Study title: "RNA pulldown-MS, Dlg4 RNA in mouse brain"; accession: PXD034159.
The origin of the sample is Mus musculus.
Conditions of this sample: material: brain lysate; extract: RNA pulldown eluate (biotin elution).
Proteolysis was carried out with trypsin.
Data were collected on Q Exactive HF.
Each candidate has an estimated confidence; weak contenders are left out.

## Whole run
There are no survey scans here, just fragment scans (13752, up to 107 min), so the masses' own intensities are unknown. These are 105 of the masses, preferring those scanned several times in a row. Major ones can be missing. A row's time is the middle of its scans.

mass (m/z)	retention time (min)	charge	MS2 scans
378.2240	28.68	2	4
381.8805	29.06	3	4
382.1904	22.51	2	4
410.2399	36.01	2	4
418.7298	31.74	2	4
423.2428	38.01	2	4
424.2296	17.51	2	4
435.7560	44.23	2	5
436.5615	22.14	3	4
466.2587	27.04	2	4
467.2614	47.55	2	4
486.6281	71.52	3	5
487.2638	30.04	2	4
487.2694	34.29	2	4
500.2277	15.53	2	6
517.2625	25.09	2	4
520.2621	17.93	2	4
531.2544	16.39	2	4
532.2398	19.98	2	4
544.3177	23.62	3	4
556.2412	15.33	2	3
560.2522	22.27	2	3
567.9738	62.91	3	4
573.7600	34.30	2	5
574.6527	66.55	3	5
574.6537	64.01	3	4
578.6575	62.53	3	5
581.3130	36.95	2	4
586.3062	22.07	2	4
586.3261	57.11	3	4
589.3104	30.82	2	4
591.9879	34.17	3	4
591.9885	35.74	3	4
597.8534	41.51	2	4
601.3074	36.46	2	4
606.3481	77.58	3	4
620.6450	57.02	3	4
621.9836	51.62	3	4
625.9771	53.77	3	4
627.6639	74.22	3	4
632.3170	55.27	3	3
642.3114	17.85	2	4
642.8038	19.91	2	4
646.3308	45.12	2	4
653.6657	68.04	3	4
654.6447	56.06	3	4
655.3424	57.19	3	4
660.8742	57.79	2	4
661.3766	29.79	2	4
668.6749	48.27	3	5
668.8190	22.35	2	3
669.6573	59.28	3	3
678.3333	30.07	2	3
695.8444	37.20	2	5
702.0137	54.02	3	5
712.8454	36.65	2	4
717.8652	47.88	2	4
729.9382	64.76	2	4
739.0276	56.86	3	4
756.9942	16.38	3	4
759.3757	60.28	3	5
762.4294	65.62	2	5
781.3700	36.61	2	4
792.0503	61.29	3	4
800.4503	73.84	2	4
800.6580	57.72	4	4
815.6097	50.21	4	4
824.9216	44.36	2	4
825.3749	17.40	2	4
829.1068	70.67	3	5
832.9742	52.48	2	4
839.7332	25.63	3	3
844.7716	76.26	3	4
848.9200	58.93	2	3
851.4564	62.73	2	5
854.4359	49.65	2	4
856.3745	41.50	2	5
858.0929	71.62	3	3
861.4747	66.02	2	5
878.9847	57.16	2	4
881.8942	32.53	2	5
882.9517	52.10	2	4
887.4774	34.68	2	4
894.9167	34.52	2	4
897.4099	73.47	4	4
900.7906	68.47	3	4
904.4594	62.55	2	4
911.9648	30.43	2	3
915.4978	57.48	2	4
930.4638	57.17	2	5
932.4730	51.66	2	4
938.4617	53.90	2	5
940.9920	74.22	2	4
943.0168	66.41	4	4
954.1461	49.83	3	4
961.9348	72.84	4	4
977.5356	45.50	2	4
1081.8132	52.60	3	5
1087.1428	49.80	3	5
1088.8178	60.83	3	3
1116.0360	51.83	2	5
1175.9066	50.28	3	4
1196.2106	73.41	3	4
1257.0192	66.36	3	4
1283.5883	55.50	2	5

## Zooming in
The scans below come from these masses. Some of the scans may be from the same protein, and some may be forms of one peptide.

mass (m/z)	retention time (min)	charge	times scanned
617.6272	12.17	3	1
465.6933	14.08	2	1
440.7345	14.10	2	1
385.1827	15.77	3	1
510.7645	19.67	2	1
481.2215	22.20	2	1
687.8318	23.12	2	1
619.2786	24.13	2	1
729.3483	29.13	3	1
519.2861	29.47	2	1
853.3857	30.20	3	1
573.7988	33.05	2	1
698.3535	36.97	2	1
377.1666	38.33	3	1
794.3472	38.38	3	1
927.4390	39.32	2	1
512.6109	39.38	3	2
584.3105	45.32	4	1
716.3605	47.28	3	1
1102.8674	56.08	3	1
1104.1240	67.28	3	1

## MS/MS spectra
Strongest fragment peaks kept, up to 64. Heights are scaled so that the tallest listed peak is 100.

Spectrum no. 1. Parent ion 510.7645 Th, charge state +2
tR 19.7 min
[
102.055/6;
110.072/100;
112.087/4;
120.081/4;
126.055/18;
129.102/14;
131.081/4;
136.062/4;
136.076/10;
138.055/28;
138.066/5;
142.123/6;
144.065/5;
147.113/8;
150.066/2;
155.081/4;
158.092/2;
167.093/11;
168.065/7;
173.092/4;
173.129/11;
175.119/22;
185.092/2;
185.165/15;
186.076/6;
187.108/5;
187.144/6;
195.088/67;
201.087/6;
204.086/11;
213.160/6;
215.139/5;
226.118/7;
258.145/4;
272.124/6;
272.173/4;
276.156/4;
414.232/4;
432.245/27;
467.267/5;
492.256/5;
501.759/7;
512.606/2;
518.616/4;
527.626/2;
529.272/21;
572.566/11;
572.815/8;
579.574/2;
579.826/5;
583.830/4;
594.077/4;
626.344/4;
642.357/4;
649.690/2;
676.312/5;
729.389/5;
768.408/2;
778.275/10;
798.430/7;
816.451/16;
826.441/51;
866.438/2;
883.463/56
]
Top candidate: HGPSLPQER
Est. probability: 99%
Runners-up: none in contention
Peak identities: {"110.072": "imm H", "195.088": "b2", "883.463": "y8", "826.441": "y7", "175.119": "y1", "529.272": "y4", "167.093": "a2", "501.759": "precursor-H2O++", "226.118": "PQ internal", "102.055": "imm E", "492.256": "b5", "729.389": "y6", "642.357": "y5", "155.081": "GP internal", "112.087": "imm R-NH3", "158.092": "y1-NH3", "866.438": "y8-NH3", "185.092": "PS internal"}

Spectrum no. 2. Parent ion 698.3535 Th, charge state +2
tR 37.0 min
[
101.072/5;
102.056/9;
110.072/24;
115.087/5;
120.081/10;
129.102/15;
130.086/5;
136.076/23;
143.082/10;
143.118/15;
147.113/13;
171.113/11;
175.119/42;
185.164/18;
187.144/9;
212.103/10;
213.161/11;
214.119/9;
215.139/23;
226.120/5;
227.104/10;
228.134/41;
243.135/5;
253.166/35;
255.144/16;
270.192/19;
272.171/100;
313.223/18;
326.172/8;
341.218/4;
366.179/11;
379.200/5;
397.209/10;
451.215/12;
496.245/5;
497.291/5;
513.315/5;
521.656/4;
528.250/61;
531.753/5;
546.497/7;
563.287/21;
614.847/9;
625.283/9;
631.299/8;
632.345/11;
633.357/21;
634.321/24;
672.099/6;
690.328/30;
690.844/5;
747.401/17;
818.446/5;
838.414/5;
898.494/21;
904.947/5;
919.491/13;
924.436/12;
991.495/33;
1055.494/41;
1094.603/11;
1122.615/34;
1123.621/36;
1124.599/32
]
Top candidate: GLGLPGPNPSPM[+15.9949]SR
Est. probability: 90%
Runners-up: none in contention
Peak identities: {"528.250": "y10++", "175.119": "y1", "228.134": "b3", "1055.494": "y10", "991.495": "y10-CH4SO", "690.328": "y6", "313.223": "a4", "143.118": "a2", "451.215": "y8++", "171.113": "b2", "366.179": "PGPN internal", "341.218": "b4"}

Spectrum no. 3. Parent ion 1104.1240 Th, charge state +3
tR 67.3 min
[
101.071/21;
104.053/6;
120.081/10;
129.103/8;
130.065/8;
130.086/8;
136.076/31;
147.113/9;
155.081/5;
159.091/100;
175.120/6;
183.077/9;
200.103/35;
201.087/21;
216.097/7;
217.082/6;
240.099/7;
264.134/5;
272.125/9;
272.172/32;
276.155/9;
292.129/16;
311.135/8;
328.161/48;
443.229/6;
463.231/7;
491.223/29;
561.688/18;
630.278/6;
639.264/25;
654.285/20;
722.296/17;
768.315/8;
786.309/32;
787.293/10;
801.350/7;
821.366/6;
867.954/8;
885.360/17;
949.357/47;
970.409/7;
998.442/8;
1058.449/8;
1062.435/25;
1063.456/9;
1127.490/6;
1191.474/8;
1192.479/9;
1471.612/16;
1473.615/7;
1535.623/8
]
Top candidate: AQQYYFDAAEAEAWMSEQELYM[+15.9949]M[+15.9949]SEEK
Est. probability: 99%
Runners-up: none in contention
Peak identities: {"159.091": "imm W", "328.161": "b3", "949.357": "y7", "200.103": "b2", "786.309": "y6", "136.076": "imm Y", "491.223": "b4", "1062.435": "y8", "639.264": "y5", "101.071": "imm Q", "201.087": "AE internal", "654.285": "b5", "885.360": "y7-CH4SO", "722.296": "y6-CH4SO", "292.129": "QY internal", "1471.612": "y12-CH4SO", "120.081": "imm F", "147.113": "y1", "183.077": "b2-NH3", "272.125": "AAE internal", "276.155": "y2", "1192.479": "y9 isotope", "768.315": "y12++", "129.103": "y1-H2O", "1058.449": "b9", "1191.474": "y9", "311.135": "b3-NH3", "130.086": "y1-NH3", "1535.623": "y12", "998.442": "y8-CH4SO", "801.350": "b6", "970.409": "b8-NH3", "463.231": "a4", "1127.490": "y9-CH4SO", "104.053": "imm M", "217.082": "SE internal", "264.134": "QY-CO internal"}

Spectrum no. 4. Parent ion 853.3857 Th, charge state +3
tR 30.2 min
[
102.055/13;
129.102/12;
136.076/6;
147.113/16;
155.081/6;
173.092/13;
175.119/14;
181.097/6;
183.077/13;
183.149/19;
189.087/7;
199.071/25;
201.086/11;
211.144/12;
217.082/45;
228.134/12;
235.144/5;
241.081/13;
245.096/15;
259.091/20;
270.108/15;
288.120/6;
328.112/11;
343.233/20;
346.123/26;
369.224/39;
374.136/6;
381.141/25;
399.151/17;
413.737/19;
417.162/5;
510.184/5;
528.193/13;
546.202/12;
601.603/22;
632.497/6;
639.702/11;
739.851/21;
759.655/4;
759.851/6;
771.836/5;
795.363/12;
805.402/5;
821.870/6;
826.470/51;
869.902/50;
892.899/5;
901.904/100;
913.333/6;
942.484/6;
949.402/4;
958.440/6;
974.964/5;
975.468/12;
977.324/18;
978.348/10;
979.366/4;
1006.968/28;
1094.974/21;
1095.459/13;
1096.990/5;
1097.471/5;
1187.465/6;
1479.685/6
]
Top candidate: EASEEPLPM[+15.9949]ETEEEDPKEEPVK
Est. probability: 90%
Runners-up: none in contention
Peak identities: {"901.904": "y15++", "826.470": "y7", "869.902": "y15-CH4SO++", "1006.968": "y17++", "346.123": "SEE internal", "343.233": "y3", "413.737": "y7++", "399.151": "b4-H2O", "147.113": "y1", "270.108": "b3-H2O", "173.092": "a2", "102.055": "a1", "183.077": "b2-H2O", "528.193": "b5-H2O", "129.102": "y1-H2O", "546.202": "b5", "201.086": "b2", "328.112": "SEE-H2O internal", "958.440": "y16++", "374.136": "PM[+15.9949]E internal", "288.120": "b3", "892.899": "y15-H2O++", "417.162": "b4"}

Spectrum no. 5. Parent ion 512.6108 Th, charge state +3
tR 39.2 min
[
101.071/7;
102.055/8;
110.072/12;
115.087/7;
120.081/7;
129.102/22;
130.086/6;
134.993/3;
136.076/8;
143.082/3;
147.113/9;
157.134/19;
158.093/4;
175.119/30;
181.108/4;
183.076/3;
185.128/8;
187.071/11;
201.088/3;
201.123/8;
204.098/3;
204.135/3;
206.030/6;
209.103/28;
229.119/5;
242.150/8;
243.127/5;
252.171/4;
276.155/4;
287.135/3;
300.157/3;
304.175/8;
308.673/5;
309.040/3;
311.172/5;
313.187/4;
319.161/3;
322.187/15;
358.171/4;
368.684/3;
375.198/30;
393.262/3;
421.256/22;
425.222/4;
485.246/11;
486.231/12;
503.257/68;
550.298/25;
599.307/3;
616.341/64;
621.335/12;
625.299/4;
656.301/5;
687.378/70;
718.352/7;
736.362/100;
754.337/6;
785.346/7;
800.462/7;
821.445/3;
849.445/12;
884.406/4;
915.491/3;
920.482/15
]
Top candidate: HALVEADIAIQAER
Est. probability: 99%
Runners-up: none in contention
Peak identities: {"736.362": "b7", "687.378": "y6", "503.257": "y4", "616.341": "y5", "175.119": "y1", "375.198": "y3", "209.103": "b2", "550.298": "b5", "421.256": "b4", "157.134": "AL-CO internal", "920.482": "b9", "322.187": "b3", "621.335": "b6", "486.231": "y4-NH3", "849.445": "b8", "110.072": "imm H", "187.071": "AD internal", "485.246": "y4-H2O", "201.123": "VE-CO internal", "242.150": "IQ internal", "102.055": "imm E", "304.175": "b3-H2O", "185.128": "AL internal", "800.462": "y7", "101.071": "imm Q", "718.352": "b7-H2O", "243.127": "y4-H2O++", "229.119": "VE internal", "308.673": "y5++", "311.172": "b6++", "358.171": "y3-NH3", "181.108": "a2", "313.187": "AIQ internal", "425.222": "b8++", "158.093": "y1-NH3", "368.684": "b7++", "183.076": "EA-H2O internal", "915.491": "y8", "393.262": "a4", "201.088": "EA internal", "287.135": "y2-NH3", "300.157": "y5-NH3++"}

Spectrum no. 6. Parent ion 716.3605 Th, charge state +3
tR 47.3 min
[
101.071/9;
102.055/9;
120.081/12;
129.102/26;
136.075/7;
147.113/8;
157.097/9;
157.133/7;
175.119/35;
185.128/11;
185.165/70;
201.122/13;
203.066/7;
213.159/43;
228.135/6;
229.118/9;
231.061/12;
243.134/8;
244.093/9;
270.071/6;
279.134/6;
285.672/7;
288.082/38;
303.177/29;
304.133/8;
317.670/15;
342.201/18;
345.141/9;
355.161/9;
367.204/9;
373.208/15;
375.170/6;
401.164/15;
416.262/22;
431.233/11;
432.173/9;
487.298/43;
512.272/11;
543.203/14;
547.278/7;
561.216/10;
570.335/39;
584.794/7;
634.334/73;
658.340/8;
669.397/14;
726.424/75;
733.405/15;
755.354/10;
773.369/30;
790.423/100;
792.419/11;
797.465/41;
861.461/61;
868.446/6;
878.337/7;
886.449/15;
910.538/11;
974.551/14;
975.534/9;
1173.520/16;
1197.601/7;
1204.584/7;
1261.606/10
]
Top candidate: VIESTQDLGN[+0.9840]DLAGVM[+15.9949]ALQR
Est. probability: 95%
Runners-up: none in contention
Peak identities: {"790.423": "y7", "726.424": "y7-CH4SO", "634.334": "y5", "185.165": "a2", "861.461": "y8", "487.298": "y4", "213.159": "b2", "797.465": "y8-CH4SO", "570.335": "y5-CH4SO", "288.082": "GN[+0.9840]D internal", "175.119": "y1", "773.369": "b7", "303.177": "y2", "129.102": "GV-CO internal", "416.262": "y3", "342.201": "b3", "1173.520": "b11", "317.670": "y5++", "401.164": "DLGN[+0.9840] internal", "886.449": "b8", "733.405": "y6", "974.551": "y9", "201.122": "DL-CO internal", "231.061": "N[+0.9840]D internal", "431.233": "y8++", "185.128": "LA internal", "512.272": "b5-H2O", "755.354": "b7-H2O", "367.204": "y6++", "157.097": "GV internal", "345.141": "TQD internal", "102.055": "imm E", "229.118": "DL internal", "432.173": "STQD internal", "244.093": "QD internal", "101.071": "imm Q", "658.340": "b6", "243.134": "IE internal", "304.133": "GVM[+15.9949] internal", "203.066": "N[+0.9840]D-CO internal", "285.672": "y5-CH4SO++", "157.133": "LA-CO internal", "868.446": "b8-H2O", "375.170": "AGVM[+15.9949] internal", "228.135": "AGV internal"}

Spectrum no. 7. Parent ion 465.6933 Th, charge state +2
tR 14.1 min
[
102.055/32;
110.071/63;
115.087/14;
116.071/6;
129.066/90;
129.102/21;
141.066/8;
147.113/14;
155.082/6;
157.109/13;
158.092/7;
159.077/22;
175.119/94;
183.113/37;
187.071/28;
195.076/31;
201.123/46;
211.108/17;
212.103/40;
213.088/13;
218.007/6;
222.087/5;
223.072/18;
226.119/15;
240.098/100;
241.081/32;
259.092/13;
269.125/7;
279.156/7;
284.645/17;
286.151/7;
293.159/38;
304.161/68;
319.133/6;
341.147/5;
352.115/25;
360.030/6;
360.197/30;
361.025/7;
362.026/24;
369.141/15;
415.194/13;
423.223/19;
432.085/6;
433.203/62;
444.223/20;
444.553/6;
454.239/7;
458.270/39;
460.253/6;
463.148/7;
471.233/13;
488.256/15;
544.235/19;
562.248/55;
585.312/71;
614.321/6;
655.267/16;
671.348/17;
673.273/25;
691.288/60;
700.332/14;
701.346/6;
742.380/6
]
Top candidate: [-17.0265]-QQEEEER
Est. probability: 99%
Runners-up: none in contention
Peak identities: {"240.098": "b2", "175.119": "y1", "304.161": "y2", "433.203": "y3", "691.288": "y5", "562.248": "y4", "212.103": "a2", "102.055": "imm E", "673.273": "y5-H2O", "352.115": "b3-NH3", "544.235": "y4-H2O", "223.072": "b2-NH3", "369.141": "b3", "157.109": "y1-H2O", "415.194": "y3-H2O", "158.092": "y1-NH3", "286.151": "y2-H2O", "222.087": "b2-H2O", "341.147": "a3"}
Looks chimeric with: EVDPQGQR/2 at m/z 464.73, with y3 360.197, y4 488.256, y5 585.312, y6 700.332

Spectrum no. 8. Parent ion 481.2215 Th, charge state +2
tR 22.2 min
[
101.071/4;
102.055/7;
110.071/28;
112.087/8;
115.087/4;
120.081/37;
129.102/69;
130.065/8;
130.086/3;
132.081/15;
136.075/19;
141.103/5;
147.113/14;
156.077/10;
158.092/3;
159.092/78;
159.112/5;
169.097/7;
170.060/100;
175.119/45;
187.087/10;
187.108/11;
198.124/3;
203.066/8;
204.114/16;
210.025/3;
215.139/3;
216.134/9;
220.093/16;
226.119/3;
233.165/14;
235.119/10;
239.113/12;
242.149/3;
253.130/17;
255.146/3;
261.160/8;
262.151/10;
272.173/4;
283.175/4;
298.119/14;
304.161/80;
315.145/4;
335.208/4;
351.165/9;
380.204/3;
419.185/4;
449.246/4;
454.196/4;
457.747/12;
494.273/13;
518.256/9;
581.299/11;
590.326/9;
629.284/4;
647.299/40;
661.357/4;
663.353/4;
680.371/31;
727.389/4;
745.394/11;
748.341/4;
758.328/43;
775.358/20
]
Top candidate: WQEVDER
Est. probability: 99%
Runners-up: none in contention
Peak identities: {"304.161": "y2", "159.092": "imm W", "175.119": "y1", "758.328": "y6-NH3", "647.299": "y5", "775.358": "y6", "298.119": "b2-NH3", "518.256": "y4", "112.087": "imm R-NH3", "102.055": "imm E", "629.284": "y5-H2O", "419.185": "y3", "315.145": "b2", "101.071": "imm Q", "158.092": "y1-NH3"}

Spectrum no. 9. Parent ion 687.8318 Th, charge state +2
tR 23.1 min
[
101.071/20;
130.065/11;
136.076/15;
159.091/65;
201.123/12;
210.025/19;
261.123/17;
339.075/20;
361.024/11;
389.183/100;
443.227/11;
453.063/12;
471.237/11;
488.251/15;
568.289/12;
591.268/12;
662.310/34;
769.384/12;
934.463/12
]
Top candidate: MKELC[+57.0215]AM[+15.9949]YGKK
Est. probability: 50%
Runners-up: M[+15.9949]KELC[+57.0215]AMYGKK 10%; none of these 40%
The peaks do not settle the modification site.
Peak identities (top candidate): {"389.183": "b3", "662.310": "b5", "136.076": "imm Y"}

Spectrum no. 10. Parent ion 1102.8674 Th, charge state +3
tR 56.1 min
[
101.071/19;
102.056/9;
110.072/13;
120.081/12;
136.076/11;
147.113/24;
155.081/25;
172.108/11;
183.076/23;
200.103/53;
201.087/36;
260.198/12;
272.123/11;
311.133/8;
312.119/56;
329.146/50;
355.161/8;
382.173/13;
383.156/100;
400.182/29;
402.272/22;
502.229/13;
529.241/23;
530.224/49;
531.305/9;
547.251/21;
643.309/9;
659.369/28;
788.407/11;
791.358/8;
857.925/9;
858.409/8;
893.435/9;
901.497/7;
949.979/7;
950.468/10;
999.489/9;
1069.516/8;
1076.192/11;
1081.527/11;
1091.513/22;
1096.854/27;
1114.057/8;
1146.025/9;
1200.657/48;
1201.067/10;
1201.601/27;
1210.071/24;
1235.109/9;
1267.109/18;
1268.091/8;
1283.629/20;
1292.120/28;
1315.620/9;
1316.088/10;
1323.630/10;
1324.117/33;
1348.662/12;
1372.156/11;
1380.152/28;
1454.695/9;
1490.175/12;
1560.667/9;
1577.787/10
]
Top candidate: QAEAFLNN[+0.9840]QEYVLAHTEM[+15.9949]PTTLEGAEAAIK
Est. probability: 55%
Runners-up: QAEAFLNNQ[+0.9840]EYVLAHTEM[+15.9949]PTTLEGAEAAIK 30%; none of these 15%
The peaks do not settle the modification site.
Peak identities (top candidate): {"383.156": "b4-NH3", "312.119": "b3-NH3", "200.103": "b2", "329.146": "b3", "530.224": "b5-NH3", "1200.657": "y12", "201.087": "AE internal", "1324.117": "y24++", "400.182": "b4", "659.369": "y7", "1096.854": "precursor-H2O+++", "147.113": "y1", "529.241": "b5-H2O", "183.076": "b2-NH3", "402.272": "y4", "547.251": "b5", "101.071": "a1", "1267.109": "y23++", "382.173": "b4-H2O", "110.072": "imm H", "120.081": "imm F", "260.198": "y2", "788.407": "y8", "272.123": "AEA internal", "172.108": "a2", "1372.156": "y25-NH3++", "1081.527": "precursor-CH4SO+++", "136.076": "imm Y", "1577.787": "y15", "1201.067": "y22-NH3++", "1316.088": "b23-NH3++", "857.925": "y16++", "893.435": "y17++", "1235.109": "y23-CH4SO++", "102.056": "imm E", "531.305": "y5", "1315.620": "b23-H2O++", "643.309": "b6-NH3", "311.133": "b3-H2O", "901.497": "y9", "949.979": "y18++"}

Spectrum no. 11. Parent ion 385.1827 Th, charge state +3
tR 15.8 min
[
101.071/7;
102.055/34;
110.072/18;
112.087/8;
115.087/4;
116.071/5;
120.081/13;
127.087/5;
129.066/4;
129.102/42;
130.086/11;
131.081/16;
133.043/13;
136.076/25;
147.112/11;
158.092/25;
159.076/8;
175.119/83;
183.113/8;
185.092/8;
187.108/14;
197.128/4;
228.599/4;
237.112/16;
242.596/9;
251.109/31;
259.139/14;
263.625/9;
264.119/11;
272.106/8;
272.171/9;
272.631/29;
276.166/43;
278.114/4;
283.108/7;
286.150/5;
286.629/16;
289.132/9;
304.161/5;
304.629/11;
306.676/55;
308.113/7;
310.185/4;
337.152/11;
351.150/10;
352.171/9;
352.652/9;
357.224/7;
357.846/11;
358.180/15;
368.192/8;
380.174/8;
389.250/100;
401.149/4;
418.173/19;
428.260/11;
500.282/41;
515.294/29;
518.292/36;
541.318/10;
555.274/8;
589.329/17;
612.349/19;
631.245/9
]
Top candidate: C[+57.0215]KEM[+15.9949]AELTR
Est. probability: 98%
Runners-up: none in contention
Peak identities: {"389.250": "y3", "175.119": "y1", "276.166": "y2", "500.282": "y4-H2O", "518.292": "y4", "102.055": "imm E", "158.092": "y1-NH3", "418.173": "b3", "589.329": "y5", "259.139": "y2-NH3", "133.043": "a1", "289.132": "b2", "272.106": "b2-NH3", "112.087": "imm R-NH3", "283.108": "b4++", "401.149": "b3-NH3"}

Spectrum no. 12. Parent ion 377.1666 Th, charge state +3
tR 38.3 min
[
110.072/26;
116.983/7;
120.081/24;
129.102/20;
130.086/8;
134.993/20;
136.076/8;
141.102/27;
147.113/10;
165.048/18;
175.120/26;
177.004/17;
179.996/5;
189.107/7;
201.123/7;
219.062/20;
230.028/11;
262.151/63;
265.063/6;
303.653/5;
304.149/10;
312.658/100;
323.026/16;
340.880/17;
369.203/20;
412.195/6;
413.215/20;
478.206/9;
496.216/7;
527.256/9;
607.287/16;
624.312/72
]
Top candidate: no confident match

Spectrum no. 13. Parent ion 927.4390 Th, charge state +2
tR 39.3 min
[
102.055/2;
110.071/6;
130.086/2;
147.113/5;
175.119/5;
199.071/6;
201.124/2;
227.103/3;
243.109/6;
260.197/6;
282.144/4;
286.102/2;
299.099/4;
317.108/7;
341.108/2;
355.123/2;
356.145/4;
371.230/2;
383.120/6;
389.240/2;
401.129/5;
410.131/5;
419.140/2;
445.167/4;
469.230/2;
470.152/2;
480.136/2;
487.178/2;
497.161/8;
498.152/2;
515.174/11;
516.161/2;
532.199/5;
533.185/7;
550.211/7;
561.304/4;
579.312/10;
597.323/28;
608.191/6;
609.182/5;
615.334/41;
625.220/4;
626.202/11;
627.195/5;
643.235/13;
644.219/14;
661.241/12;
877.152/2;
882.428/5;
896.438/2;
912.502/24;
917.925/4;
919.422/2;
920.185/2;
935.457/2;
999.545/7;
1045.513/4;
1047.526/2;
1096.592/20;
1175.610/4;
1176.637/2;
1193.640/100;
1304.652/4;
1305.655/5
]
Top candidate: ESSDNQPPSPSLPEELK
Est. probability: 99%
Runners-up: none in contention
Peak identities: {"1193.640": "y11", "615.334": "y5", "597.323": "y11++", "912.502": "y8", "1096.592": "y10", "644.219": "b6-NH3", "643.235": "b6-H2O", "661.241": "b6", "515.174": "b5-H2O", "579.312": "PPSPSL internal", "533.185": "b5", "317.108": "SDN internal", "243.109": "NQ internal", "260.197": "y2", "199.071": "b2-H2O", "147.113": "y1", "401.129": "b4-H2O", "299.099": "SDN-H2O internal", "356.145": "PEE internal", "445.167": "SDNQ internal", "282.144": "PPS internal", "227.103": "PE internal", "516.161": "b5-NH3", "419.140": "b4", "371.230": "y3-H2O", "389.240": "y3", "130.086": "y1-NH3", "469.230": "LPEE internal", "286.102": "b3-H2O", "201.124": "SL internal", "102.055": "a1"}

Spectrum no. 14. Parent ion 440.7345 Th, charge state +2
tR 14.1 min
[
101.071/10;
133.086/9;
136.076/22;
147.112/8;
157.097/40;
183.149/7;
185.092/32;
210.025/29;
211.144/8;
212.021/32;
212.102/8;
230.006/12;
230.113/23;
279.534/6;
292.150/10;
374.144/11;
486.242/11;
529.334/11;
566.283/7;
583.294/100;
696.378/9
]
Top candidate: SPLFSMAK
Est. probability: 90%
Runners-up: none in contention
Peak identities: {"583.294": "y5", "157.097": "a2", "185.092": "b2", "292.150": "y5++", "696.378": "y6", "211.144": "PL internal", "147.112": "y1", "183.149": "PL-CO internal"}

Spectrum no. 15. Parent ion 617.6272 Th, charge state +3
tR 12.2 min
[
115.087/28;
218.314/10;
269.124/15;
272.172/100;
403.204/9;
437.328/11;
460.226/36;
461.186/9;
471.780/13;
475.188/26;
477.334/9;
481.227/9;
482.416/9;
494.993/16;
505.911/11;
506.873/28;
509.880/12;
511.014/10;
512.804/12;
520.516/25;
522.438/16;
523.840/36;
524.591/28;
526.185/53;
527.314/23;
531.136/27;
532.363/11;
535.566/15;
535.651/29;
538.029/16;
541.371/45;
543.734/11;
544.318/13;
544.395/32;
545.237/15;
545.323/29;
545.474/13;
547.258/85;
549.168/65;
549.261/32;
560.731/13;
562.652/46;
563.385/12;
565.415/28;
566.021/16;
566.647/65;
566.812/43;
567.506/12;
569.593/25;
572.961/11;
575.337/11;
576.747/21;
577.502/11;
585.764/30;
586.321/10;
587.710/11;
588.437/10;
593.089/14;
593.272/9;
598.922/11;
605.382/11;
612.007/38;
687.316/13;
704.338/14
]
Top candidate: no reliable match

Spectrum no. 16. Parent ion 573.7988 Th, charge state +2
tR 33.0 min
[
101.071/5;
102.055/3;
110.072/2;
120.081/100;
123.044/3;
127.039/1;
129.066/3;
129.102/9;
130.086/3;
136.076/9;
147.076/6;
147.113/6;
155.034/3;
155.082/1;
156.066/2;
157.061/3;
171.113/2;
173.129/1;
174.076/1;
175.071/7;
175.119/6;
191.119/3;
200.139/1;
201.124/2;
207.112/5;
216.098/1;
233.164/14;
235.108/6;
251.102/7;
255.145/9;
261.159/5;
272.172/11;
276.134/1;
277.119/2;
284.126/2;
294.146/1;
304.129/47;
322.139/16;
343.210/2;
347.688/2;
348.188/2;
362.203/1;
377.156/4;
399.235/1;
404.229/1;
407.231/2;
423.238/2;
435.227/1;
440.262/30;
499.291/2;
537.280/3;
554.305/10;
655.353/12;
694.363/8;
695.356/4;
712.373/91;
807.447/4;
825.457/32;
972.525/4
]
Top candidate: SSFLGTNPAPR
Est. probability: 99%
Runners-up: none in contention
Peak identities: {"120.081": "imm F", "712.373": "y7", "304.129": "b3-H2O", "825.457": "y8", "440.262": "y4", "322.139": "b3", "233.164": "FL-CO internal", "655.353": "y6", "272.172": "y2", "554.305": "y5", "255.145": "y2-NH3", "694.363": "y7-H2O", "175.071": "b2", "235.108": "SF internal", "175.119": "y1", "147.076": "a2", "207.112": "SF-CO internal", "261.159": "FL internal", "972.525": "y9", "807.447": "y8-H2O", "157.061": "b2-H2O", "537.280": "y5-NH3", "423.238": "y4-NH3", "171.113": "LG internal", "343.210": "y3", "347.688": "y7-H2O++", "407.231": "a4", "404.229": "y8-H2O++", "216.098": "TN internal", "435.227": "b4", "294.146": "a3"}

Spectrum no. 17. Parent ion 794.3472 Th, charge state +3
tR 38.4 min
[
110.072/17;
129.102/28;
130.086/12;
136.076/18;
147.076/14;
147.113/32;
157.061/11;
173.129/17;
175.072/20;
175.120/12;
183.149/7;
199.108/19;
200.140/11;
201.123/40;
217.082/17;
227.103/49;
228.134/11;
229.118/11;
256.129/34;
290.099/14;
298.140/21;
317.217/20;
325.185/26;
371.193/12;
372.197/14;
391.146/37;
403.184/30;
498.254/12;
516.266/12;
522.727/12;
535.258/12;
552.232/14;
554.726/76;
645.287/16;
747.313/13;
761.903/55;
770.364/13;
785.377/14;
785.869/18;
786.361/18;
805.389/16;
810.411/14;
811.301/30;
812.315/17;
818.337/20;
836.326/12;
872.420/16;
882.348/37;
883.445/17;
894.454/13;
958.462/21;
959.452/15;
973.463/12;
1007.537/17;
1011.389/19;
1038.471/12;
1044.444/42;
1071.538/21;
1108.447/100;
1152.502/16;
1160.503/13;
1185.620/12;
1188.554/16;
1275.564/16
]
Top candidate: SSDTPSSSSPLNLPEAGSDM[+15.9949]EEK
Est. probability: 99%
Runners-up: none in contention
Peak identities: {"1108.447": "y10", "554.726": "y10++", "1044.444": "y10-CH4SO", "391.146": "b4", "882.348": "y8", "147.113": "y1", "129.102": "y1-H2O", "325.185": "PLN internal", "298.140": "PEA internal", "175.072": "b2", "1011.389": "y9", "147.076": "a2", "552.232": "y4", "290.099": "b3", "1160.503": "b12", "747.313": "y7-CH4SO", "130.086": "y1-NH3", "522.727": "y10-CH4SO++", "836.326": "b9", "157.061": "b2-H2O"}

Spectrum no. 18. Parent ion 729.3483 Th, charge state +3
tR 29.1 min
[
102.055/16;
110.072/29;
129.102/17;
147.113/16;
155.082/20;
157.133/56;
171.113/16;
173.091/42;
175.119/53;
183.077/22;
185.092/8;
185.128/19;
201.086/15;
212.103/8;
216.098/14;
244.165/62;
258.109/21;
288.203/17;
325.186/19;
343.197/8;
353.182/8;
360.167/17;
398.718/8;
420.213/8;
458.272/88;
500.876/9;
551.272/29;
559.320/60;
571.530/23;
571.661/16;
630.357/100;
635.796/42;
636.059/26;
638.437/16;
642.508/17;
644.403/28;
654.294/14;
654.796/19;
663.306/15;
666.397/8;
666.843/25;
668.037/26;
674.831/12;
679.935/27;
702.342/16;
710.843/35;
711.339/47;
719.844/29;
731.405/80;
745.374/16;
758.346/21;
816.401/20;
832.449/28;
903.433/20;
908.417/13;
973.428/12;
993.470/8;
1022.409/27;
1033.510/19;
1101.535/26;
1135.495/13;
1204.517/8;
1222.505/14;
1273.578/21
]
Top candidate: EAGLSQSHDDLSNTTATPSVR
Est. probability: 99%
Runners-up: none in contention
Peak identities: {"630.357": "y6", "458.272": "y4", "731.405": "y7", "559.320": "y5", "175.119": "y1", "173.091": "a2", "110.072": "imm H", "832.449": "y8", "1022.409": "b10-H2O", "183.077": "b2-H2O", "258.109": "b3", "102.055": "a1", "171.113": "GL internal", "201.086": "b2", "216.098": "SQ internal", "908.417": "y17++", "1135.495": "b11-H2O", "185.092": "PS internal", "353.182": "b4-H2O", "993.470": "y19++"}

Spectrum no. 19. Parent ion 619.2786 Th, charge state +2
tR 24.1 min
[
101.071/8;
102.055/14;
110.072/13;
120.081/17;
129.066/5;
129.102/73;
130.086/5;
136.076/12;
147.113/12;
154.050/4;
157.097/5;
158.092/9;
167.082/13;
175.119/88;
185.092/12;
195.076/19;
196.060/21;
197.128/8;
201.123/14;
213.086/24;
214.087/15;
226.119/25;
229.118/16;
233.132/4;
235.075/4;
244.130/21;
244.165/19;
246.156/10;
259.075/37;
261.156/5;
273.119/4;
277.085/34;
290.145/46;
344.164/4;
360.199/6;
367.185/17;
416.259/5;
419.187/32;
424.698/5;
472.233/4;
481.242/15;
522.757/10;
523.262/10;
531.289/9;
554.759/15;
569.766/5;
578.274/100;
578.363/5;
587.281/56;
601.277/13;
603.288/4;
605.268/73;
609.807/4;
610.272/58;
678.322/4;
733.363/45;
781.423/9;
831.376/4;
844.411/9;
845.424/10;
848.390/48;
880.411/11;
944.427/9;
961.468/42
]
Top candidate: EM[+15.9949]IDKWEDR
Est. probability: 99%
Runners-up: none in contention
Peak identities: {"175.119": "y1", "605.268": "y4", "610.272": "precursor-H2O++", "587.281": "precursor-CH4SO++", "848.390": "y6", "290.145": "y2", "733.363": "y5", "961.468": "y7", "259.075": "b2-H2O", "277.085": "b2", "419.187": "y3", "213.086": "b2-CH4SO", "244.130": "DK internal", "367.185": "y5++", "229.118": "ID internal", "554.759": "y8++", "481.242": "y7++", "102.055": "a1", "201.123": "ID-CO internal", "523.262": "y8-CH4SO++ isotope", "522.757": "y8-CH4SO++", "158.092": "y1-NH3", "424.698": "y6++", "472.233": "y7-H2O++", "273.119": "y2-NH3"}

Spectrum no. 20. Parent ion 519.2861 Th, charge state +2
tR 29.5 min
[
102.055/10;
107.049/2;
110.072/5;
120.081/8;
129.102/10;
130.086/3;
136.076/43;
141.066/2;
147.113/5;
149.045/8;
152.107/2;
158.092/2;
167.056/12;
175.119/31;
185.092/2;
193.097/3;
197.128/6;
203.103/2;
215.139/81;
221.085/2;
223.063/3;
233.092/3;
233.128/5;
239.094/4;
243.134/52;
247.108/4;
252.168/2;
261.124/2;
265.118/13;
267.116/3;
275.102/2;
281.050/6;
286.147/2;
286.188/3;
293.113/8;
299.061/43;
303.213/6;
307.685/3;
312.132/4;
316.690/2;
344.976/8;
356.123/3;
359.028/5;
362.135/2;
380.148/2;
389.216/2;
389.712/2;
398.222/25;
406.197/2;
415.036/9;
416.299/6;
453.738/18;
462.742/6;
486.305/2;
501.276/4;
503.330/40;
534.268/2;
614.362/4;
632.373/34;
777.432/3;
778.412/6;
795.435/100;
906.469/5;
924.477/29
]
Top candidate: IEYESRIK
Est. probability: 85%
Runners-up: IEYESIRK 15%
The peaks leave doubt about the order of one residue pair.
Peak identities (top candidate): {"795.435": "y6", "215.139": "a2", "243.134": "b2", "136.076": "imm Y", "503.330": "y4", "632.373": "y5", "924.477": "y7", "398.222": "y6++", "453.738": "y7-H2O++", "265.118": "EY-CO internal", "102.055": "imm E", "129.102": "y1-H2O", "293.113": "EY internal", "462.742": "y7++", "778.412": "y6-NH3", "416.299": "y3", "906.469": "y7-H2O", "147.113": "y1", "614.362": "y5-H2O", "130.086": "y1-NH3", "307.685": "y5-H2O++", "777.432": "y6-H2O", "380.148": "YES internal", "406.197": "b3", "316.690": "y5++", "252.168": "y4++", "275.102": "EY-H2O internal", "389.712": "y6-NH3++", "389.216": "y6-H2O++", "486.305": "y4-NH3", "362.135": "YES-H2O internal"}

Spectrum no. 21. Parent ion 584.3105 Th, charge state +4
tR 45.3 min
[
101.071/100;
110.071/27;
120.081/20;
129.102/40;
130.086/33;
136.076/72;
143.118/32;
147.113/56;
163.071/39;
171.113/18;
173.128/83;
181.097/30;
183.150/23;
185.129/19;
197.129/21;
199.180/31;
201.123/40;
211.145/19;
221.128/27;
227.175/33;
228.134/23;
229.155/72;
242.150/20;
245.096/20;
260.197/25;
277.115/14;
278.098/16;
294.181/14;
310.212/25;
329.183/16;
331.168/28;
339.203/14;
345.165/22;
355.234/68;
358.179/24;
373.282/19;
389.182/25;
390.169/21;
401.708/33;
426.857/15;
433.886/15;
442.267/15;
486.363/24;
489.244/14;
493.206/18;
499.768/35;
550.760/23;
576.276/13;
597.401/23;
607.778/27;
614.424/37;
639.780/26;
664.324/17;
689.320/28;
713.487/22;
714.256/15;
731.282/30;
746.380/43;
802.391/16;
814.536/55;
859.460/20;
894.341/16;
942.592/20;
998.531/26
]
Top candidate: M[+15.9949]PLATSTDHGHNLQTVQLLIK as its M+1 isotope
Est. probability: 55%
Runners-up: M[+15.9949]PLATSTDHGHN[+0.9840]LQTVQLLIK 20%; none of these 25%
The 1 Da shift has two readings: isotope or deamidation.
Peak identities (top candidate): {"101.071": "imm Q", "355.234": "QLL internal", "147.113": "y1", "814.536": "y7", "129.102": "y1-H2O", "614.424": "y5", "130.086": "y1-NH3", "181.097": "b2-CH4SO", "110.071": "imm H", "639.780": "b12++", "260.197": "y2", "358.179": "b3", "486.363": "y4", "597.401": "y5-NH3", "713.487": "y6", "942.592": "y8", "245.096": "b2", "373.282": "y3", "329.183": "QTV internal", "442.267": "LQTV internal", "426.857": "b12+++", "294.181": "b3-CH4SO"}

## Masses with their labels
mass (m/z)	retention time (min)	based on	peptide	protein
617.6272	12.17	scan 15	not assigned	-
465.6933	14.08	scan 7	[-17.0265]-QQEEEER	Sptbn1 (or a close relative)
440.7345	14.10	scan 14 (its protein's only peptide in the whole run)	SPLFSMAK	CIMAP1C (rests on one peptide)
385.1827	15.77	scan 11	C[+57.0215]KEM[+15.9949]AELTR	Sptbn1
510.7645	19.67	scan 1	HGPSLPQER	Cracd
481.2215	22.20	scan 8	WQEVDER	Cracd
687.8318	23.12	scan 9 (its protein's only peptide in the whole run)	MKELC[+57.0215]AM[+15.9949]YGKK (uncertain)	a variant or close relative of Kif1c, if the peptide is right (rests on one peptide)
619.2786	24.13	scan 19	EM[+15.9949]IDKWEDR	Sptbn1
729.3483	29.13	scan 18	EAGLSQSHDDLSNTTATPSVR	C2cd2l
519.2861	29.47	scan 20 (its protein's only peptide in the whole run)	IEYESRIK	Arhgap24 (rests on one peptide)
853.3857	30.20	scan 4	EASEEPLPM[+15.9949]ETEEEDPKEEPVK	Tcerg1
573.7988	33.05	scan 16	SSFLGTNPAPR	Derpc
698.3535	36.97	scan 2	GLGLPGPNPSPM[+15.9949]SR	Derpc
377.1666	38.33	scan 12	not assigned	-
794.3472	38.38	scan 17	SSDTPSSSSPLNLPEAGSDM[+15.9949]EEK	Cracd
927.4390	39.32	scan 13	ESSDNQPPSPSLPEELK	Cracd
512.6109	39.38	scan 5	HALVEADIAIQAER	Sptbn1
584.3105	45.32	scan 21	M[+15.9949]PLATSTDHGHNLQTVQLLIK as its M+1 isotope (uncertain)	Sptbn1, if the peptide is right
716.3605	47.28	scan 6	VIESTQDLGN[+0.9840]DLAGVM[+15.9949]ALQR	Sptbn1
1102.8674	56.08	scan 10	QAEAFLNN[+0.9840]QEYVLAHTEM[+15.9949]PTTLEGAEAAIK (site uncertain)	Sptbn1
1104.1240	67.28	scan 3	AQQYYFDAAEAEAWMSEQELYM[+15.9949]M[+15.9949]SEEK	Sptbn1

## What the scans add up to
- Scans 1, 8, 13 and 17: 4 peptides of Capping protein-inhibiting regulator of actin dynamics (Cracd, Q5PR69). These scans cover residues 96-118, 604-610, 963-971 and 1068-1084 of its 1291 residues.
- Scans 2 and 16: 2 peptides of Decreased expression in renal and prostate cancer protein (Derpc, P0CG14). These scans cover residues 206-216 and 327-340 of its 533 residues.
- Scans 3, 5, 6, 7, 10, 11 and 19: 7 peptides of Spectrin beta chain, non-erythrocytic 1 (Sptbn1, Q62261). These scans cover residues 570-583, 831-839, 977-996, 1180-1209, 1594-1620, 2001-2009 and 2090-2096 of its 2363 residues. 1 of the peptides could also come from a close relative. Scan 21 may belong here too.